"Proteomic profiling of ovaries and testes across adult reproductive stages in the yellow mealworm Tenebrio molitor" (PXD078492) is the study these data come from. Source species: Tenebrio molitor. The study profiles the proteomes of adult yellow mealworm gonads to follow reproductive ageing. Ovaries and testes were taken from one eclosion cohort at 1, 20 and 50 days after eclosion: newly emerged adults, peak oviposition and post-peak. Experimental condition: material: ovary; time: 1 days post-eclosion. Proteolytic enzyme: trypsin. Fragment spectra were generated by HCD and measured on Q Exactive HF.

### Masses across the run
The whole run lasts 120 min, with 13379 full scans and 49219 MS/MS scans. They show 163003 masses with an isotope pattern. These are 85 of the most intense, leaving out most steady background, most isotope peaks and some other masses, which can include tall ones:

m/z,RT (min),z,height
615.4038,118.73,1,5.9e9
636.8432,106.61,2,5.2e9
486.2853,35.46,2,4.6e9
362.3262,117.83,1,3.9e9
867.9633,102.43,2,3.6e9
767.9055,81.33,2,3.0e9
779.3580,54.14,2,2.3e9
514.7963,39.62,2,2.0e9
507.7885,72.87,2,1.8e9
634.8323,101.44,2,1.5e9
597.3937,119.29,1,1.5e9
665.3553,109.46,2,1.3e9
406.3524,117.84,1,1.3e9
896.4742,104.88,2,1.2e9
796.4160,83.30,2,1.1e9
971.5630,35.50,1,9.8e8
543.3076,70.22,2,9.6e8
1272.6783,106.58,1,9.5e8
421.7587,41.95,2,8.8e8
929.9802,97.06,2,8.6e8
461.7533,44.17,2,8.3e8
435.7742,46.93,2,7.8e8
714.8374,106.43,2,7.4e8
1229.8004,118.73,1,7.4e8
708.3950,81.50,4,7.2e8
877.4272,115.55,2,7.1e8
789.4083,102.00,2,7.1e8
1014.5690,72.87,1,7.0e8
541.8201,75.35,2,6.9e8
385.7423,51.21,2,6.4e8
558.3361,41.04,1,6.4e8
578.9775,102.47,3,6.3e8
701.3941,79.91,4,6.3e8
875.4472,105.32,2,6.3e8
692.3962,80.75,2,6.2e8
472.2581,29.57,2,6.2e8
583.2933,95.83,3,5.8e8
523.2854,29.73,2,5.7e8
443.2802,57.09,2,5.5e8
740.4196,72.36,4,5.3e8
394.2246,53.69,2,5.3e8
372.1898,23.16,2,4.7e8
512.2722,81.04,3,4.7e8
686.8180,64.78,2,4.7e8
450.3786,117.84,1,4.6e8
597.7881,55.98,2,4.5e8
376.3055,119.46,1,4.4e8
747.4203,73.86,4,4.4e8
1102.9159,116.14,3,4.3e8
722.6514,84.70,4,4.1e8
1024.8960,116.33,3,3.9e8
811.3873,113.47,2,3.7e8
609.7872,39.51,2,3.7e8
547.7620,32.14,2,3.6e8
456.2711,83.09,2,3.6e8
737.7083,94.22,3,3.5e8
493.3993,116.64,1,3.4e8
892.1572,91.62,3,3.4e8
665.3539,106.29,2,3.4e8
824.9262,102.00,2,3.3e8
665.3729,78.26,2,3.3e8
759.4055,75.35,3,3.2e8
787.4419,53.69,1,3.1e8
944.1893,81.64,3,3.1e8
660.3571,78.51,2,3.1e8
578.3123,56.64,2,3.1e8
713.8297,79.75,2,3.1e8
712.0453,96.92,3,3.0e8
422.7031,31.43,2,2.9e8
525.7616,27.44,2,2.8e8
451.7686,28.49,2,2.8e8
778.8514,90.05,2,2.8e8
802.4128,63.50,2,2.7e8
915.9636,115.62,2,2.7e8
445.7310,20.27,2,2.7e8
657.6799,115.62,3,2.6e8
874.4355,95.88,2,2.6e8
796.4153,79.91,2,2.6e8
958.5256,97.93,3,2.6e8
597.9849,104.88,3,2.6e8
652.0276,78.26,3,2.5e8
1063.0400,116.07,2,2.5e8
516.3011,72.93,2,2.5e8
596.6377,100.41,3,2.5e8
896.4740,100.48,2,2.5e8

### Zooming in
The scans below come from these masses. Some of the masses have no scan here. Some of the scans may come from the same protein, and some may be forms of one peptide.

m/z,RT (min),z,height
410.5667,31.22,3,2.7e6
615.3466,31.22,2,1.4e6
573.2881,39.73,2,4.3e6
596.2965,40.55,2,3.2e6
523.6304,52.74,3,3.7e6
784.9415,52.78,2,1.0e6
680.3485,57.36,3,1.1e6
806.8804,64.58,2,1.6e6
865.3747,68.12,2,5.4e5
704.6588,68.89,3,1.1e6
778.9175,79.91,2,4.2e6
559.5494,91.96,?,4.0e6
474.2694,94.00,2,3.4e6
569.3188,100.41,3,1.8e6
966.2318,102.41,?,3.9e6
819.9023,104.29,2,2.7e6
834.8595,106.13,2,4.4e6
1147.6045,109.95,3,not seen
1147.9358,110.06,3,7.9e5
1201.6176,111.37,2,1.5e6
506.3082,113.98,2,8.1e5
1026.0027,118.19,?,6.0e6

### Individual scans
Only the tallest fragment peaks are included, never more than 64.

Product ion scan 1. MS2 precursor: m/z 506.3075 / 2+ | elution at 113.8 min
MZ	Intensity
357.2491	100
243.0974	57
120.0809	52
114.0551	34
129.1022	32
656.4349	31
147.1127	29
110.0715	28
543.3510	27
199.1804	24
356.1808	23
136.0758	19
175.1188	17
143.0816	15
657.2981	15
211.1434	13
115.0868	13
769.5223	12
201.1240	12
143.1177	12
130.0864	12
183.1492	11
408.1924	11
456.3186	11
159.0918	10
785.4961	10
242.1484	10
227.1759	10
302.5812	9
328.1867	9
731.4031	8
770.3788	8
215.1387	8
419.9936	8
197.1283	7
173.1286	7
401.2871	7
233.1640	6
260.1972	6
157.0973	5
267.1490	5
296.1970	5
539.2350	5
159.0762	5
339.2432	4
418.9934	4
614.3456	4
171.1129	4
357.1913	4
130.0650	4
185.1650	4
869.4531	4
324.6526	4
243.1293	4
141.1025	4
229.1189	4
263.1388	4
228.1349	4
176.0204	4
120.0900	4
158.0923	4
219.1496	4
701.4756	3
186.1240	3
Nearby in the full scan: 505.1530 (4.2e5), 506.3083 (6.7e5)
Peak annotations: b_1 at 114.0551, y_1-H2O at 129.1022, y_1-NH3 at 130.0864, y_1 at 147.1127, int. LS-CO at 173.1286, int. PL-CO at 183.1492, int. VP at 197.1283, int. LL-CO at 199.1804, int. LS at 201.1240, int. PL at 211.1434, int. LL at 227.1759, b_2 at 243.0974, y_2 at 260.1972, a_3 at 328.1867, b_3 at 356.1808, y_3 at 357.2491, y_4 at 456.3186, y_5 at 543.3510, y_6 at 656.4349, y_7 at 769.5223
Leading candidate: (+42.01)-AELLSVPLK
Estimated probability: 99%

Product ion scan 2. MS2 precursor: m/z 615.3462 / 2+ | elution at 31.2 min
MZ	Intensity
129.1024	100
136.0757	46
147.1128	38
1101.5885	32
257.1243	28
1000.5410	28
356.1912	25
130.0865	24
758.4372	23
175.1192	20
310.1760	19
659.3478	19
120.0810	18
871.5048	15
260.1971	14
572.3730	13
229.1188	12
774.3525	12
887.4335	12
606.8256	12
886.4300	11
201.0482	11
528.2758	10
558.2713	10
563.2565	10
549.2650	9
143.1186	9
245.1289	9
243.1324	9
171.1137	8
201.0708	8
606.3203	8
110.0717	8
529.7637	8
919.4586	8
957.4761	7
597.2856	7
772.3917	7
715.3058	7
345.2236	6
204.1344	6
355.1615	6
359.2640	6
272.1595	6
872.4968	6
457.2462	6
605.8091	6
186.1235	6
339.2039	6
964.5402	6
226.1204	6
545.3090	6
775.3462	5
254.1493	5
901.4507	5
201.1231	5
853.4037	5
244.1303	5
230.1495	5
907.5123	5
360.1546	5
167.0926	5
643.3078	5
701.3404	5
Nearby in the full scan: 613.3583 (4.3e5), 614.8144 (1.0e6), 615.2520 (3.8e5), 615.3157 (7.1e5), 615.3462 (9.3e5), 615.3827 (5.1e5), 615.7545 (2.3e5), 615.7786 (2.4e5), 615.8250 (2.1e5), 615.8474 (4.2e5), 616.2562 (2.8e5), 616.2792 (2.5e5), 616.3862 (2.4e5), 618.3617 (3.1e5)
Peak annotations: y_1 at 175.1192, b_2 at 230.1495, y_3 at 345.2236, y_4-NH3 at 457.2462, y_5-NH3 at 528.2758, y_5 at 545.3090, p-NH3 2+ at 606.8256, y_6 at 659.3478, y_8 at 871.5048, y_9 at 1000.5410, y_10 at 1101.5885
Leading candidate: KTEIVNAEIGR
Estimated probability: 99%

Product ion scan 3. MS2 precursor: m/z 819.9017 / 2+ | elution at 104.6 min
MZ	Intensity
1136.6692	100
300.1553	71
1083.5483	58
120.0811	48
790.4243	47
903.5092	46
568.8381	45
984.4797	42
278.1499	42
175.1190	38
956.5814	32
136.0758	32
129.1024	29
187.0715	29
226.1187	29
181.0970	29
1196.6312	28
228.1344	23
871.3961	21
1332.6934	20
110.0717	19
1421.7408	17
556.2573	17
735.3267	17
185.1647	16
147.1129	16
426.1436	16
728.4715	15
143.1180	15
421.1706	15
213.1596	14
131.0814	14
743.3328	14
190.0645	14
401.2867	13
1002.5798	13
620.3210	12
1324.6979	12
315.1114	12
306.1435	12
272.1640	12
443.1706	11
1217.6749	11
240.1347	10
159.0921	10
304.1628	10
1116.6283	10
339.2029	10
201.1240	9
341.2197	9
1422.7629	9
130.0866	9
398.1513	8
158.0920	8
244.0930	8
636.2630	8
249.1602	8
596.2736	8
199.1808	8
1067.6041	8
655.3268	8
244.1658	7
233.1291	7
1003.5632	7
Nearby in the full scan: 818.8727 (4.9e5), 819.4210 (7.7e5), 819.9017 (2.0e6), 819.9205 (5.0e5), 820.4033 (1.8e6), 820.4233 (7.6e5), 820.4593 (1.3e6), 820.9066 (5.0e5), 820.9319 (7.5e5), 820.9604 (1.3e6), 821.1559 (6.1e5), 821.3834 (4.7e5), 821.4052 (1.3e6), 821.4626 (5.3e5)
Peak annotations: F immonium at 120.0811, Y immonium at 136.0758, y_1-NH3 at 158.0920, y_1 at 175.1190, a_1 at 190.0645, y_2 at 304.1628, b_2 at 315.1114, int. PQI at 339.2029, int. QIV at 341.2197, b_3-NH3 at 426.1436, b_3 at 443.1706, b_4 at 556.2573, y_4 at 596.2736, b_5 at 655.3268, y_5 at 743.3328, y_6 at 871.3961, y_7 at 984.4797, y_8 at 1083.5483, y_9 at 1196.6312, y_10 at 1324.6979, y_11 at 1421.7408
Leading candidate: (+57.02)-C(+57.02)PQIVIQFYEER
Estimated probability: 90%

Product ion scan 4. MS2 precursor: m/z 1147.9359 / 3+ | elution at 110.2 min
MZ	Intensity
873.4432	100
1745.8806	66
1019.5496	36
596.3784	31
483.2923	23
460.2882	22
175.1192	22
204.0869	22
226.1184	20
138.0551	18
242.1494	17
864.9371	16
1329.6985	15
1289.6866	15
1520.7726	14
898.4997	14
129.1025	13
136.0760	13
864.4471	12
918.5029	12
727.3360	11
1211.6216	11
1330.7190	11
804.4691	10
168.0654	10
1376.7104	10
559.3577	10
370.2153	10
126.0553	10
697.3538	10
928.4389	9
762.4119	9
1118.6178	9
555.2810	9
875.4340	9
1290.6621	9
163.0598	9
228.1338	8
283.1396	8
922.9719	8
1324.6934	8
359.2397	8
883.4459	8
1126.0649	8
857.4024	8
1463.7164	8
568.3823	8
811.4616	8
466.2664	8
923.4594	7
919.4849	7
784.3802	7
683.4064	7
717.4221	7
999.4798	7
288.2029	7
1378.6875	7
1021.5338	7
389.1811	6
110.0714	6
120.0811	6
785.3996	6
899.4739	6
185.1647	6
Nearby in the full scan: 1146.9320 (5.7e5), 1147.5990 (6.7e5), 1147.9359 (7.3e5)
Peak annotations: y_1 at 175.1192, int. PQ at 226.1184, b_3 at 242.1494, int. PQG at 283.1396, y_2 at 288.2029, y_3 at 359.2397, b_4 at 370.2153, y_4 at 460.2882, b_5-NH3 at 466.2664, b_5 at 483.2923, int. PSELQ at 555.2810, y_5 at 559.3577, a_6 at 568.3823, b_6 at 596.3784, b_7 at 683.4064, y_7 at 717.4221, y_8 at 804.4691, b_8 at 811.4616, y_18-H2O 2+ at 864.4471, y_18-NH3 2+ at 864.9371, y_18 2+ at 873.4432, b_9 at 898.4997, y_9 at 918.5029, y_19 2+ at 922.9719, y_10 at 1019.5496, y_11 at 1118.6178, b_12 at 1211.6216, y_13 at 1289.6866, b_13 at 1324.6934, y_14 at 1376.7104, y_28 2+ at 1378.6875, y_16 at 1520.7726, y_18 at 1745.8806
Leading candidate: AGIQLLSQSPSELQAAVPQGSSGNVTNSSAVTALR via the M+3 peak
Estimated probability: 99%

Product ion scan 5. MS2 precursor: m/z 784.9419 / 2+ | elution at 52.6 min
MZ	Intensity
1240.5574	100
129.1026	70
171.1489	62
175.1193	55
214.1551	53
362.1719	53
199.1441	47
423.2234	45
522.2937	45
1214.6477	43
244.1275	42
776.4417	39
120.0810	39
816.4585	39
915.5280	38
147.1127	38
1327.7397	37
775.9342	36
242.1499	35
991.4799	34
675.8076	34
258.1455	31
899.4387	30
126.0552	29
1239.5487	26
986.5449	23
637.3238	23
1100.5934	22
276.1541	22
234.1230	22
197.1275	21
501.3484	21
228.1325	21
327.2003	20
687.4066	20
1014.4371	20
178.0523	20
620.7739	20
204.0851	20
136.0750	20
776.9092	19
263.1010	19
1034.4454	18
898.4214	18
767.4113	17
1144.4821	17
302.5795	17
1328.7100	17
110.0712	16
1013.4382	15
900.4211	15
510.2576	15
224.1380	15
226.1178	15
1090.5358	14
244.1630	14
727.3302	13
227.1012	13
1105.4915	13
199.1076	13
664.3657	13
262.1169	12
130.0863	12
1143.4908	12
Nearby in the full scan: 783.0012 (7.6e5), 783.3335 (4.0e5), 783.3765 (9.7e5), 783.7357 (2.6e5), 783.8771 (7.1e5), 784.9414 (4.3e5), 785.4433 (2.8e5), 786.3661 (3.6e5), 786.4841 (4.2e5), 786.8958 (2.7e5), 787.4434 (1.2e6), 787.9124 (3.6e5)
Peak annotations: y_1 at 175.1193, a_2 at 214.1551, b_2-H2O at 224.1380, b_2 at 242.1499, y_4 at 501.3484, b_6-NH3 at 637.3238, y_12 2+ at 664.3657, y_6 at 687.4066, p-H2O 2+ at 775.9342, p-NH3 2+ at 776.4417, y_7 at 816.4585, y_8 at 915.5280, y_9 at 986.5449, y_10 at 1100.5934, y_11 at 1214.6477, y_12 at 1327.7397
Leading candidate: QIINNAVEADKVVR
Estimated probability: 99%

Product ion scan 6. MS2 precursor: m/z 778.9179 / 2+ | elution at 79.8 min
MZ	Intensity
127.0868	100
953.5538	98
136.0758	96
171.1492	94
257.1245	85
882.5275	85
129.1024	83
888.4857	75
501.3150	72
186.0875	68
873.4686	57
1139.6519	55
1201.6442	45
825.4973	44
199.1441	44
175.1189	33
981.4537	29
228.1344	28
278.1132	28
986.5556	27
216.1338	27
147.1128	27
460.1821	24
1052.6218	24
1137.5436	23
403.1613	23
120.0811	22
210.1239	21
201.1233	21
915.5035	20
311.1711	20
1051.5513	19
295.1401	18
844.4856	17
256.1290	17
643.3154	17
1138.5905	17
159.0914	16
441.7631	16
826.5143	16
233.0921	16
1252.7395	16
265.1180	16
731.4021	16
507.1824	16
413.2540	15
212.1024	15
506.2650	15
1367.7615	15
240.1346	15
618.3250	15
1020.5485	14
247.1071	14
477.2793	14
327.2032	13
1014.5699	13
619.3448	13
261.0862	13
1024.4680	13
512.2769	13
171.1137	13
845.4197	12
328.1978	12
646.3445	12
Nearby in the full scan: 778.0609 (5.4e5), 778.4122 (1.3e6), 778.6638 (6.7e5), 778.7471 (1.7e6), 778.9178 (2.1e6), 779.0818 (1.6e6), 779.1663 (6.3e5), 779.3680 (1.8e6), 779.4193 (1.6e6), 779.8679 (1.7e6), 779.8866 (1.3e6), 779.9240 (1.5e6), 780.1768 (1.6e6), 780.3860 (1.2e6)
Peak annotations: y_1-H2O at 129.1024, y_1 at 147.1128, b_2 at 186.0875, b_3 at 257.1245, y_5 at 646.3445, y_8 at 873.4686, y_9 at 986.5556, y_11 at 1201.6442
Leading candidate: ANAVSQLGGIQELEK
Estimated probability: 99%

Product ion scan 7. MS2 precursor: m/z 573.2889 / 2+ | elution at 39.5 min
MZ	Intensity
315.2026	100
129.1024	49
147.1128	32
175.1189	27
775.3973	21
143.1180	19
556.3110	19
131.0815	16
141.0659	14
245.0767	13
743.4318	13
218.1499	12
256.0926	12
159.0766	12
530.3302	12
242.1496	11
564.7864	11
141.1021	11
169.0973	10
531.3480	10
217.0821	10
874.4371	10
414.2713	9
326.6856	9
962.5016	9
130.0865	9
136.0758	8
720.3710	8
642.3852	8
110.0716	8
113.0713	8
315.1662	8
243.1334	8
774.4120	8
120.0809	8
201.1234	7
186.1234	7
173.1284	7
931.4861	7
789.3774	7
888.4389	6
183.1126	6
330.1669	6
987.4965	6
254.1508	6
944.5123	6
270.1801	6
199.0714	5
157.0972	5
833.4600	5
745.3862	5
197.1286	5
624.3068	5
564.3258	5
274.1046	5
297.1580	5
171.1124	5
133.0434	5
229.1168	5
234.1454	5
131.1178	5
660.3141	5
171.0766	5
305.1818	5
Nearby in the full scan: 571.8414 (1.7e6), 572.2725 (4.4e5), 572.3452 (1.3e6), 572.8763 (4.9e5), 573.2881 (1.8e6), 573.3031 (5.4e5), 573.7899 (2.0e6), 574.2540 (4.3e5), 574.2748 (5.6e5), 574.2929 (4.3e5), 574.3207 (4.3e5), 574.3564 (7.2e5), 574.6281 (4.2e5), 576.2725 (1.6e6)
Peak annotations: y_1-H2O at 129.1024, y_1-NH3 at 130.0865, a_2 at 131.0815, b_2-H2O at 141.0659, y_1 at 147.1128, b_2 at 159.0766, y_2-NH3 at 201.1234, y_2 at 218.1499, b_3-H2O at 256.0926, b_3 at 274.1046, y_3 at 315.2026, int. TDL at 330.1669, y_4 at 414.2713, y_6 at 642.3852, y_7 at 743.4318, y_9 at 987.4965
Leading candidate: GTDETDLVPAK
Estimated probability: 99%

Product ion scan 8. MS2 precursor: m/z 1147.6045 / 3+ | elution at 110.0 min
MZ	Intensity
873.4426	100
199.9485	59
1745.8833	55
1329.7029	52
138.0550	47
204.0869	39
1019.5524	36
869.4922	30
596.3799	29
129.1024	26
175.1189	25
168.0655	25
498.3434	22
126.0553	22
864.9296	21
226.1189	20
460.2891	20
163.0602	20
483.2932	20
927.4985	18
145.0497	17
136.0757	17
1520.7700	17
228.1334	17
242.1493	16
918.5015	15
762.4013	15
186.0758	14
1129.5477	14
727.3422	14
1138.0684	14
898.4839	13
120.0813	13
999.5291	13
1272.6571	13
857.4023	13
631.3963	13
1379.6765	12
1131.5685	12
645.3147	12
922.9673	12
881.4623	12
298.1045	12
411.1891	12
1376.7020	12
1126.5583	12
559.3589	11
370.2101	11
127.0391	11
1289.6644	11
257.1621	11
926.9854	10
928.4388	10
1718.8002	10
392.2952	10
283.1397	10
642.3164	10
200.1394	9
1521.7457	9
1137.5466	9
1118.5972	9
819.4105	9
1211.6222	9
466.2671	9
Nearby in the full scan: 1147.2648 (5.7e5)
Peak annotations: y_1 at 175.1189, b_3 at 242.1493, int. PQG at 283.1397, b_4 at 370.2101, y_4 at 460.2891, b_5-NH3 at 466.2671, b_5 at 483.2932, y_5 at 559.3589, b_6 at 596.3799, y_18-NH3 2+ at 864.9296, y_18 2+ at 873.4426, b_9-NH3 at 881.4623, b_9 at 898.4839, y_9 at 918.5015, y_19 2+ at 922.9673, y_10 at 1019.5524, y_11 at 1118.5972, b_12 at 1211.6222, y_13-NH3 at 1272.6571, y_13 at 1289.6644, y_14 at 1376.7020, y_16 at 1520.7700, y_18 at 1745.8833
Leading candidate: AGIQLLSQSPSELQAAVPQGSSGNVTNSSAVTALR via the M+2 peak
Estimated probability: 99%

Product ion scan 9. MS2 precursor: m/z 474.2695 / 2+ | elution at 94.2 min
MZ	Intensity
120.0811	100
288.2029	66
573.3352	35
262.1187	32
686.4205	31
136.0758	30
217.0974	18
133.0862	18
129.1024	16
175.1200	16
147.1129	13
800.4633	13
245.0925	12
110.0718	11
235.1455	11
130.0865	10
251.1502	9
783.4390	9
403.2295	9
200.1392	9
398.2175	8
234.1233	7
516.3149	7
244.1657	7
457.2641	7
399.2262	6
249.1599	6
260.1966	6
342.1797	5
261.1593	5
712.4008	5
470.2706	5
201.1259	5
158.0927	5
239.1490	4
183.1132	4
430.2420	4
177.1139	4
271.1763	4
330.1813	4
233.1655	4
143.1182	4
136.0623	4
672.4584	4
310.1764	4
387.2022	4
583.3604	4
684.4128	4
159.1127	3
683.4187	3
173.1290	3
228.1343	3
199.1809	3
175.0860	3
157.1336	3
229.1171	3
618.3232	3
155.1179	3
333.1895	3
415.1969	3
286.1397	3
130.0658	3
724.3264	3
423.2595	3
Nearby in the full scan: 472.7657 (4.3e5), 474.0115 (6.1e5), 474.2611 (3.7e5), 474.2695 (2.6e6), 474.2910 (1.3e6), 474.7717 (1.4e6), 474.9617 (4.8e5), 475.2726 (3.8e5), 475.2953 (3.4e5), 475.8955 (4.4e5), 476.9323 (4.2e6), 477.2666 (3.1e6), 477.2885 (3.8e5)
Peak annotations: F immonium at 120.0811, y_1-NH3 at 158.0927, y_1 at 175.1200, int. FL-CO at 233.1655, a_2 at 234.1233, b_2-NH3 at 245.0925, int. FL at 261.1593, b_2 at 262.1187, y_2-NH3 at 271.1763, int. PTS at 286.1397, y_2 at 288.2029, int. LPTS at 399.2262, y_5 at 573.3352, y_6 at 686.4205
Leading candidate: NFLPTSLR
Estimated probability: 35%

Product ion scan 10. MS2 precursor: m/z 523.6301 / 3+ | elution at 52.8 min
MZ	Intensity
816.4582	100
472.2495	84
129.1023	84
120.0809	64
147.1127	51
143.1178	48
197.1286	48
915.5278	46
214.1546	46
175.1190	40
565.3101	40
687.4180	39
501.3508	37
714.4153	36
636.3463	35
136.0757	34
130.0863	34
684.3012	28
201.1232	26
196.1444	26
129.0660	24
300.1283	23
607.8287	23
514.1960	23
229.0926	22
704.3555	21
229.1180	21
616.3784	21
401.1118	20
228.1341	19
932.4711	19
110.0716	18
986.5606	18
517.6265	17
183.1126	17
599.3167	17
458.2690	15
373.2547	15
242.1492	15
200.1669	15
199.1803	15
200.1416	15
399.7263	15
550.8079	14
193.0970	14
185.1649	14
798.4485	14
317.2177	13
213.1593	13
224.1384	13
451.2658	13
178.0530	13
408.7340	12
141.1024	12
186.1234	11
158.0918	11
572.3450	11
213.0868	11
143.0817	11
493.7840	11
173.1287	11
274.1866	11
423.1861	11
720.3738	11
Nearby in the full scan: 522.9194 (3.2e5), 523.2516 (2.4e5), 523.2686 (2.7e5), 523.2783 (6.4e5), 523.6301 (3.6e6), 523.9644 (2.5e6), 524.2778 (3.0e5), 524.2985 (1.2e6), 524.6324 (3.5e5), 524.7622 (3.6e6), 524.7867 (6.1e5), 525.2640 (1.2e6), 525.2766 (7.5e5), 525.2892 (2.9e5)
The same neutral mass as scan 5, in a different charge state and at about the same time. Recurring here: scan 5's b_2, y_1, y_4, y_6, y_7, y_8 and y_9.
Peak annotations: y_1-NH3 at 158.0918, y_1 at 175.1190, a_2 at 214.1546, b_2-H2O at 224.1384, b_2 at 242.1492, y_2 at 274.1866, int. NNA at 300.1283, y_3 at 373.2547, y_7-H2O 2+ at 399.7263, y_7 2+ at 408.7340, b_4-H2O at 451.2658, y_8 2+ at 458.2690, y_9 2+ at 493.7840, y_4 at 501.3508, p-H2O 3+ at 517.6265, y_10 2+ at 550.8079, b_5-H2O at 565.3101, y_11-NH3 2+ at 599.3167, y_11 2+ at 607.8287, y_5 at 616.3784, b_6-H2O at 636.3463, y_6 at 687.4180, y_7-H2O at 798.4485, y_7 at 816.4582, y_8 at 915.5278, y_9 at 986.5606
Leading candidate: QIINNAVEADKVVR
Estimated probability: 99%

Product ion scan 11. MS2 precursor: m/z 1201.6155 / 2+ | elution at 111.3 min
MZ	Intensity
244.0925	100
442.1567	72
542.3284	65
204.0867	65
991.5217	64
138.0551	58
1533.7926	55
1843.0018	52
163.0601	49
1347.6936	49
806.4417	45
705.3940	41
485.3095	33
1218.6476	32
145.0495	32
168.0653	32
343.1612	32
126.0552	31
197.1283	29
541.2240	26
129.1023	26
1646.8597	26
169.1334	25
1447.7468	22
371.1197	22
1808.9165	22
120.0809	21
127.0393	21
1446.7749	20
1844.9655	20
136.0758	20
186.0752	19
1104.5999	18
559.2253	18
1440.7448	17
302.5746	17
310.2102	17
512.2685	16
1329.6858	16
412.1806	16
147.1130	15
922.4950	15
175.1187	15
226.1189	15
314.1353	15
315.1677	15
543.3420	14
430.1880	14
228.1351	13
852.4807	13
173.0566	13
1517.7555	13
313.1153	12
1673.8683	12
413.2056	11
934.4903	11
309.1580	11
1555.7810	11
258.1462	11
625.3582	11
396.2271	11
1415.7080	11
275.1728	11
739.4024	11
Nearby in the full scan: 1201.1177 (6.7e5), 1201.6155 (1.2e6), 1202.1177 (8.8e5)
Peak annotations: y_1-H2O at 129.1023, Y immonium at 136.0758, y_1 at 147.1130, int. PV-CO at 169.1334, b_2 at 173.0566, int. PV at 197.1283, int. NL at 228.1351, b_3 at 244.0925, y_2-NH3 at 258.1462, y_2 at 275.1728, int. PVL at 310.2102, int. SEP at 314.1353, a_4 at 315.1677, b_4 at 343.1612, int. GPLQ at 396.2271, b_5-H2O at 412.1806, int. VSEP at 413.2056, b_5 at 430.1880, y_4 at 485.3095, b_6-H2O at 541.2240, y_5 at 542.3284, int. PVLSVE at 625.3582, y_6 at 705.3940, y_7 at 806.4417, y_8 at 934.4903, y_9 at 991.5217, y_10 at 1104.5999, y_11 at 1218.6476, y_12-H2O at 1329.6858, y_12 at 1347.6936, y_13 at 1446.7749, y_14 at 1533.7926, y_15 at 1646.8597, y_17 at 1843.0018
Leading candidate: DGAVSEPVLSVENLGQTYGPLQK via the M+1 peak
Estimated probability: 99%

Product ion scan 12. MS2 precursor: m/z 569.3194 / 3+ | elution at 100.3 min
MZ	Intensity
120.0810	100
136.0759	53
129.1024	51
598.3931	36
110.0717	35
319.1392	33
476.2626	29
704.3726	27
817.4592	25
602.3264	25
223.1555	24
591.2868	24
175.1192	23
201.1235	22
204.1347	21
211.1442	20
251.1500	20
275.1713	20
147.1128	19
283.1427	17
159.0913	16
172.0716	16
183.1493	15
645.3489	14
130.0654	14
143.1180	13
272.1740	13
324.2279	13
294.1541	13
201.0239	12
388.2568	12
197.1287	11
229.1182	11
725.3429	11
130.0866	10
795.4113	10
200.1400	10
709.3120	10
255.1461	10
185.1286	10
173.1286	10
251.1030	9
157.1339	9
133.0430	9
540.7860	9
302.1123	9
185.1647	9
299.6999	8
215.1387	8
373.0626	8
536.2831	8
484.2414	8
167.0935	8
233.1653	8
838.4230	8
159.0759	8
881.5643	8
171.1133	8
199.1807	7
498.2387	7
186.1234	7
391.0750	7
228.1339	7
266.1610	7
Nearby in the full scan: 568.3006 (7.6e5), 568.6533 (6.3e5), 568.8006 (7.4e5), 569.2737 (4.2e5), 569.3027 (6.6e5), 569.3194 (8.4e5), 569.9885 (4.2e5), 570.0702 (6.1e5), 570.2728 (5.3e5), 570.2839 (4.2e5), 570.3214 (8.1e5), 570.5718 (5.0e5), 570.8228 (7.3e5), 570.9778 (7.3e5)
Peak annotations: H immonium at 110.0717, y_1-H2O at 129.1024, y_1-NH3 at 130.0866, y_1 at 147.1128, W immonium at 159.0913, y_2-H2O at 186.1234, y_2 at 204.1347, a_2 at 223.1555, b_2 at 251.1500, y_3 at 275.1713, y_6 2+ at 299.6999, int. IPL at 324.2279, y_4 at 388.2568, b_7 2+ at 498.2387, y_6 at 598.3931
Leading candidate: HIWEKDWIPLIAGK
Estimated probability: 99%

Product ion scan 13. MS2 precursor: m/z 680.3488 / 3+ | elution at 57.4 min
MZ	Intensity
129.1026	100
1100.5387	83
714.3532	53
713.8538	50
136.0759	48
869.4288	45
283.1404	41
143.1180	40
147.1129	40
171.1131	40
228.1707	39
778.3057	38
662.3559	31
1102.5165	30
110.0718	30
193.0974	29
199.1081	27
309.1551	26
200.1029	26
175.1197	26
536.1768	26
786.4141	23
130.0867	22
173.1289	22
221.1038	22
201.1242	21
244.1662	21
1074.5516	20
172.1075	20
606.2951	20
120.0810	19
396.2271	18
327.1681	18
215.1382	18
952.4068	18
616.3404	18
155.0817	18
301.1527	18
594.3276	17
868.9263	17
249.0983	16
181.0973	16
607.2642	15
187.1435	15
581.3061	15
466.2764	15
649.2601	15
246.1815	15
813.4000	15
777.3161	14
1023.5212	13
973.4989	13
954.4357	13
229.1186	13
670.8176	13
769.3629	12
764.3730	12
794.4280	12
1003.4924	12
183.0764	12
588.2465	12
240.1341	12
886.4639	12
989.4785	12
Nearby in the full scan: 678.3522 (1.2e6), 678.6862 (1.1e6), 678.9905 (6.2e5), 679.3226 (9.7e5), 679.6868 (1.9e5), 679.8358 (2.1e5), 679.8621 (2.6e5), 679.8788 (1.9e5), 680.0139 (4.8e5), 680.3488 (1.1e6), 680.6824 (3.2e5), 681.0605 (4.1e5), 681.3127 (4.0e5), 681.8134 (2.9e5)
Peak annotations: H immonium at 110.0718, y_1-H2O at 129.1026, y_1-NH3 at 130.0867, Y immonium at 136.0759, y_1 at 147.1129, a_2 at 172.1075, b_2-NH3 at 183.0764, b_2 at 200.1029, y_2-H2O at 228.1707, y_2 at 246.1815, b_3-H2O at 283.1404, b_3 at 301.1527, int. PTQ-H2O at 309.1551, int. PTQ at 327.1681, b_4-H2O at 396.2271, b_6-H2O at 594.3276, y_11-NH3 2+ at 606.2951, y_6 at 616.3404, y_13 2+ at 713.8538, y_13 2+ iso1 at 714.3532, y_14 2+ at 764.3730, y_16 2+ at 869.4288, y_9 at 1003.4924, y_10 at 1100.5387
Leading candidate: QATLPTPTQPSYHSGPEVK via the M+1 peak
Estimated probability: 99%

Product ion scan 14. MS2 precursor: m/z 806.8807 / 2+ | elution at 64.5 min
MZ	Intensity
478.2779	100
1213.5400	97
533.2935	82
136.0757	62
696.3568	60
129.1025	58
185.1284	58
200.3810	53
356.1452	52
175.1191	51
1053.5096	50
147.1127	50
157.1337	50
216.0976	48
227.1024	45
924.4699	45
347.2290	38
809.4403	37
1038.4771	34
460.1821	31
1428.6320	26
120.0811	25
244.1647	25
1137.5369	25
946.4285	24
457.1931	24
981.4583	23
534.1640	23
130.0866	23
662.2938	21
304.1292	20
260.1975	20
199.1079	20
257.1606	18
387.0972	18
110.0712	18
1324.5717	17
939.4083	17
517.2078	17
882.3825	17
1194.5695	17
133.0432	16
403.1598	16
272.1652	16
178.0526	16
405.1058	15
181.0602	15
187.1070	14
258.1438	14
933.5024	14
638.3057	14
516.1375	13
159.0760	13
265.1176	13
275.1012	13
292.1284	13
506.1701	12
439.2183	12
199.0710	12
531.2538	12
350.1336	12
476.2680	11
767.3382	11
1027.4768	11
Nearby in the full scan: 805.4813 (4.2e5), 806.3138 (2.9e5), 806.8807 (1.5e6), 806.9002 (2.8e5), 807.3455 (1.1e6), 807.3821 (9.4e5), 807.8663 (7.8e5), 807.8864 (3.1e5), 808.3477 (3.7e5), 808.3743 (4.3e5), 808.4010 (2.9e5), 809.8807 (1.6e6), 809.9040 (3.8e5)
Peak annotations: y_1-H2O at 129.1025, y_1-NH3 at 130.0866, C(cam) immonium at 133.0432, Y immonium at 136.0757, y_1 at 147.1127, a_2 at 157.1337, int. AS at 159.0760, b_2 at 185.1284, int. SQ at 216.0976, a_3 at 244.1647, y_2 at 260.1975, y_3 at 347.2290, int. YGE at 350.1336, int. C(+57.02)ED-H2O at 387.0972, int. C(+57.02)ED at 405.1058, y_4 at 476.2680, y_5 at 533.2935, y_11-H2O 2+ at 662.2938, y_6 at 696.3568, y_7 at 809.4403, y_8 at 924.4699, y_9 at 1053.5096, y_10 at 1213.5400, y_11-NH3 at 1324.5717, y_12 at 1428.6320
Leading candidate: LASQC(+57.02)EDLYGESLK
Estimated probability: 99%

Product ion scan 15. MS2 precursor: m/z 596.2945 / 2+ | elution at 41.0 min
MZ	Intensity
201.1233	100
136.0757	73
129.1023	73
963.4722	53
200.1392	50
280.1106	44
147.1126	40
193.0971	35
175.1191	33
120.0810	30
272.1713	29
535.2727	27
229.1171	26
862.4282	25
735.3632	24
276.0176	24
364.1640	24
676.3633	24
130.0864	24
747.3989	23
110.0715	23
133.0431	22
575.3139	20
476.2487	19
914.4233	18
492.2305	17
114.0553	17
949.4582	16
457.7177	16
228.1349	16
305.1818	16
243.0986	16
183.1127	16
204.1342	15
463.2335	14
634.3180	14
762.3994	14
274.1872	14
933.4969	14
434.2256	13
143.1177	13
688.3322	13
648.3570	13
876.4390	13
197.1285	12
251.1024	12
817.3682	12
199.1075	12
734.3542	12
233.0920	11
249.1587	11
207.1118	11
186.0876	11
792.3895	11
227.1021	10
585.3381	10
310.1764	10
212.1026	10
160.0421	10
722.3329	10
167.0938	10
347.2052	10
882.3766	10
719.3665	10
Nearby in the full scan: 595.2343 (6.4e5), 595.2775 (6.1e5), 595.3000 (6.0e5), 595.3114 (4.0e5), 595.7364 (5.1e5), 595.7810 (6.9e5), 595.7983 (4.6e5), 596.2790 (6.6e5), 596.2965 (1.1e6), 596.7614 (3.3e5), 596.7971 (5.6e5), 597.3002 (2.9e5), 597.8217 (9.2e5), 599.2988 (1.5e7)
Peak annotations: y_1-H2O at 129.1023, y_1-NH3 at 130.0864, y_1 at 147.1126, a_2 at 201.1233, b_2 at 229.1171, y_3 at 305.1818, y_4 at 434.2256, y_5 at 535.2727, y_6 at 648.3570, y_7 at 762.3994, y_8 at 876.4390, y_9 at 963.4722
Leading candidate: DLSNNLTEGTK
Estimated probability: 99%

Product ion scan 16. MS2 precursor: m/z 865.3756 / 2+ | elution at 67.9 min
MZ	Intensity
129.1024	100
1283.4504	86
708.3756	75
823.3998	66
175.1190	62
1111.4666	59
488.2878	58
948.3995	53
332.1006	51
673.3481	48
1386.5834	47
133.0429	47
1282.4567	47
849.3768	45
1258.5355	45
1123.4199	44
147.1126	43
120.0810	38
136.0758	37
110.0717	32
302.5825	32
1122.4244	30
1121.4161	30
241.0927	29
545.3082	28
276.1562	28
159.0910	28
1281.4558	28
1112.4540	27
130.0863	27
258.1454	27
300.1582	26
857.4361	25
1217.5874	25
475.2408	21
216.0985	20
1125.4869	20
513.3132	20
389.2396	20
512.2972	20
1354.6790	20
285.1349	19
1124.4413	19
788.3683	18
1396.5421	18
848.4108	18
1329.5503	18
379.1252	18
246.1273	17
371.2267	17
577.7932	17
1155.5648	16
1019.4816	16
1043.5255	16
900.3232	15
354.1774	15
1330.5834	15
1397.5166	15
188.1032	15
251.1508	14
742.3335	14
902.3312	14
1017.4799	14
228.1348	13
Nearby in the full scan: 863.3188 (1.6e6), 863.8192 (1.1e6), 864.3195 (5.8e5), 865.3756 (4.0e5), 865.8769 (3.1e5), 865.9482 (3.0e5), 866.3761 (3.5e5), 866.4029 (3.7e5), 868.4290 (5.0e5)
Peak annotations: F immonium at 120.0810, C(cam) immonium at 133.0429, Y immonium at 136.0758, y_1 at 175.1190, a_2 at 188.1032, b_2 at 216.0985, y_5 at 513.3132, y_6 at 673.3481, y_7 at 788.3683, y_8 at 948.3995, y_9 at 1111.4666, y_10 at 1258.5355, y_11 at 1329.5503, y_12 at 1386.5834
Leading candidate: NTQGAFYC(+57.02)DC(+57.02)PAGLR
Estimated probability: 99%

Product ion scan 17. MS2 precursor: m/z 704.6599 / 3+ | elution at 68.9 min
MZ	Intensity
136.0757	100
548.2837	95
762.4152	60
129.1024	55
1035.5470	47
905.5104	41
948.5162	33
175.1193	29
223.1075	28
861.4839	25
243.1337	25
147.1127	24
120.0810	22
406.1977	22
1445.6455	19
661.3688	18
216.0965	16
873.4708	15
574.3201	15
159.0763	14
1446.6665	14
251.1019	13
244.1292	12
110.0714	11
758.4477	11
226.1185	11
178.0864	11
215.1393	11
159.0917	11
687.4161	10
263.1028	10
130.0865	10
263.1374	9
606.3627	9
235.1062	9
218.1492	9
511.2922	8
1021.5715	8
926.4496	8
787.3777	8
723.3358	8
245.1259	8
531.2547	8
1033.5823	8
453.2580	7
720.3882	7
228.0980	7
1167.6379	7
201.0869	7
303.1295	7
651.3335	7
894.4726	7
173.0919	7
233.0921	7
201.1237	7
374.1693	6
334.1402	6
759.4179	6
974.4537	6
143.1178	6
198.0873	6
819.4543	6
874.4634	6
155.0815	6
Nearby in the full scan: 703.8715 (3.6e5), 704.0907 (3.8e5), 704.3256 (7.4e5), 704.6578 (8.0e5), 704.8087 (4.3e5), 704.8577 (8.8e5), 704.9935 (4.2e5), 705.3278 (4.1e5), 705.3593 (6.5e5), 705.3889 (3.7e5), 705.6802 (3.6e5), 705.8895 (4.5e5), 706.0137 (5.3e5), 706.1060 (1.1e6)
Peak annotations: y_1-H2O at 129.1024, y_1-NH3 at 130.0865, Y immonium at 136.0757, y_1 at 147.1127, y_2-NH3 at 201.1237, y_2 at 218.1492, a_2 at 223.1075, b_2-H2O at 233.0921, b_2 at 251.1019, b_3-H2O at 334.1402, y_5 at 574.3201, y_6 at 687.4161, y_13 2+ at 723.3358, y_7 at 758.4477, y_14 2+ at 787.3777, y_8 at 873.4708, y_18 2+ at 974.4537, y_13 at 1445.6455
Leading candidate: YSTADKPEDC(+57.02)ADAINELAK via the M+1 peak
Estimated probability: 99%

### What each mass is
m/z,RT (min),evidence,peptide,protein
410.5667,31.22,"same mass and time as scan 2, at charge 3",KTEIVNAEIGR,BRO1 domain-containing protein (A0A8J6LFQ9)
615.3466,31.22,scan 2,KTEIVNAEIGR,BRO1 domain-containing protein (A0A8J6LFQ9)
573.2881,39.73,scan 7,GTDETDLVPAK,Chromo domain-containing protein (A0A8J6HVX9)
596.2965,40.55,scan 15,DLSNNLTEGTK,BRO1 domain-containing protein (A0A8J6LFQ9)
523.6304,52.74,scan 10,QIINNAVEADKVVR,BRO1 domain-containing protein (A0A8J6LFQ9)
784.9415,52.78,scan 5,QIINNAVEADKVVR,BRO1 domain-containing protein (A0A8J6LFQ9)
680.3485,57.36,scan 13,QATLPTPTQPSYHSGPEVK via the M+1 peak,BRO1 domain-containing protein (A0A8J6LFQ9)
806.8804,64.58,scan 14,LASQC(+57.02)EDLYGESLK,BRO1 domain-containing protein (A0A8J6LFQ9)
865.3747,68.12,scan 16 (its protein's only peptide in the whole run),NTQGAFYC(+57.02)DC(+57.02)PAGLR,Sushi domain-containing protein (A0A8J6HA19) (rests on one peptide)
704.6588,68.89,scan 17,YSTADKPEDC(+57.02)ADAINELAK via the M+1 peak,BRO1 domain-containing protein (A0A8J6LFQ9)
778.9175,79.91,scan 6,ANAVSQLGGIQELEK,BRO1 domain-containing protein (A0A8J6LFQ9)
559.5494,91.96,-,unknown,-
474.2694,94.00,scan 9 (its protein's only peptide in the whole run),NFLPTSLR (only a guess),"Uncharacterized protein (A0A8J6LME3), if the peptide is right (rests on one peptide)"
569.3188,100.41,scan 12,HIWEKDWIPLIAGK,BRO1 domain-containing protein (A0A8J6LFQ9)
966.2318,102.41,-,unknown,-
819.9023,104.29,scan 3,(+57.02)-C(+57.02)PQIVIQFYEER,Chromo domain-containing protein (A0A8J6HVX9)
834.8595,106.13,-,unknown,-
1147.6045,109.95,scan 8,AGIQLLSQSPSELQAAVPQGSSGNVTNSSAVTALR via the M+2 peak,BRO1 domain-containing protein (A0A8J6LFQ9)
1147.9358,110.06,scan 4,AGIQLLSQSPSELQAAVPQGSSGNVTNSSAVTALR via the M+3 peak,BRO1 domain-containing protein (A0A8J6LFQ9)
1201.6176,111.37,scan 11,DGAVSEPVLSVENLGQTYGPLQK via the M+1 peak,BRO1 domain-containing protein (A0A8J6LFQ9)
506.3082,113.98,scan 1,(+42.01)-AELLSVPLK,BRO1 domain-containing protein (A0A8J6LFQ9)
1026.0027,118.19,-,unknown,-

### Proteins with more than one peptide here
- Scans 1, 2, 4, 5, 6, 8, 10, 11, 12, 13, 14, 15 and 17: 11 peptides of BRO1 domain-containing protein (GEV33_002812, A0A8J6LFQ9). These scans cover residues 2-10, 29-47, 213-226, 235-248, 374-384, 422-436, 498-511, 519-553, 591-613, 663-673 and 714-732 of its 861 residues.
- Scans 3 and 7: 2 peptides of Chromo domain-containing protein (GEV33_000972, A0A8J6HVX9). These scans cover residues 195-205 and 211-222 of its 231 residues.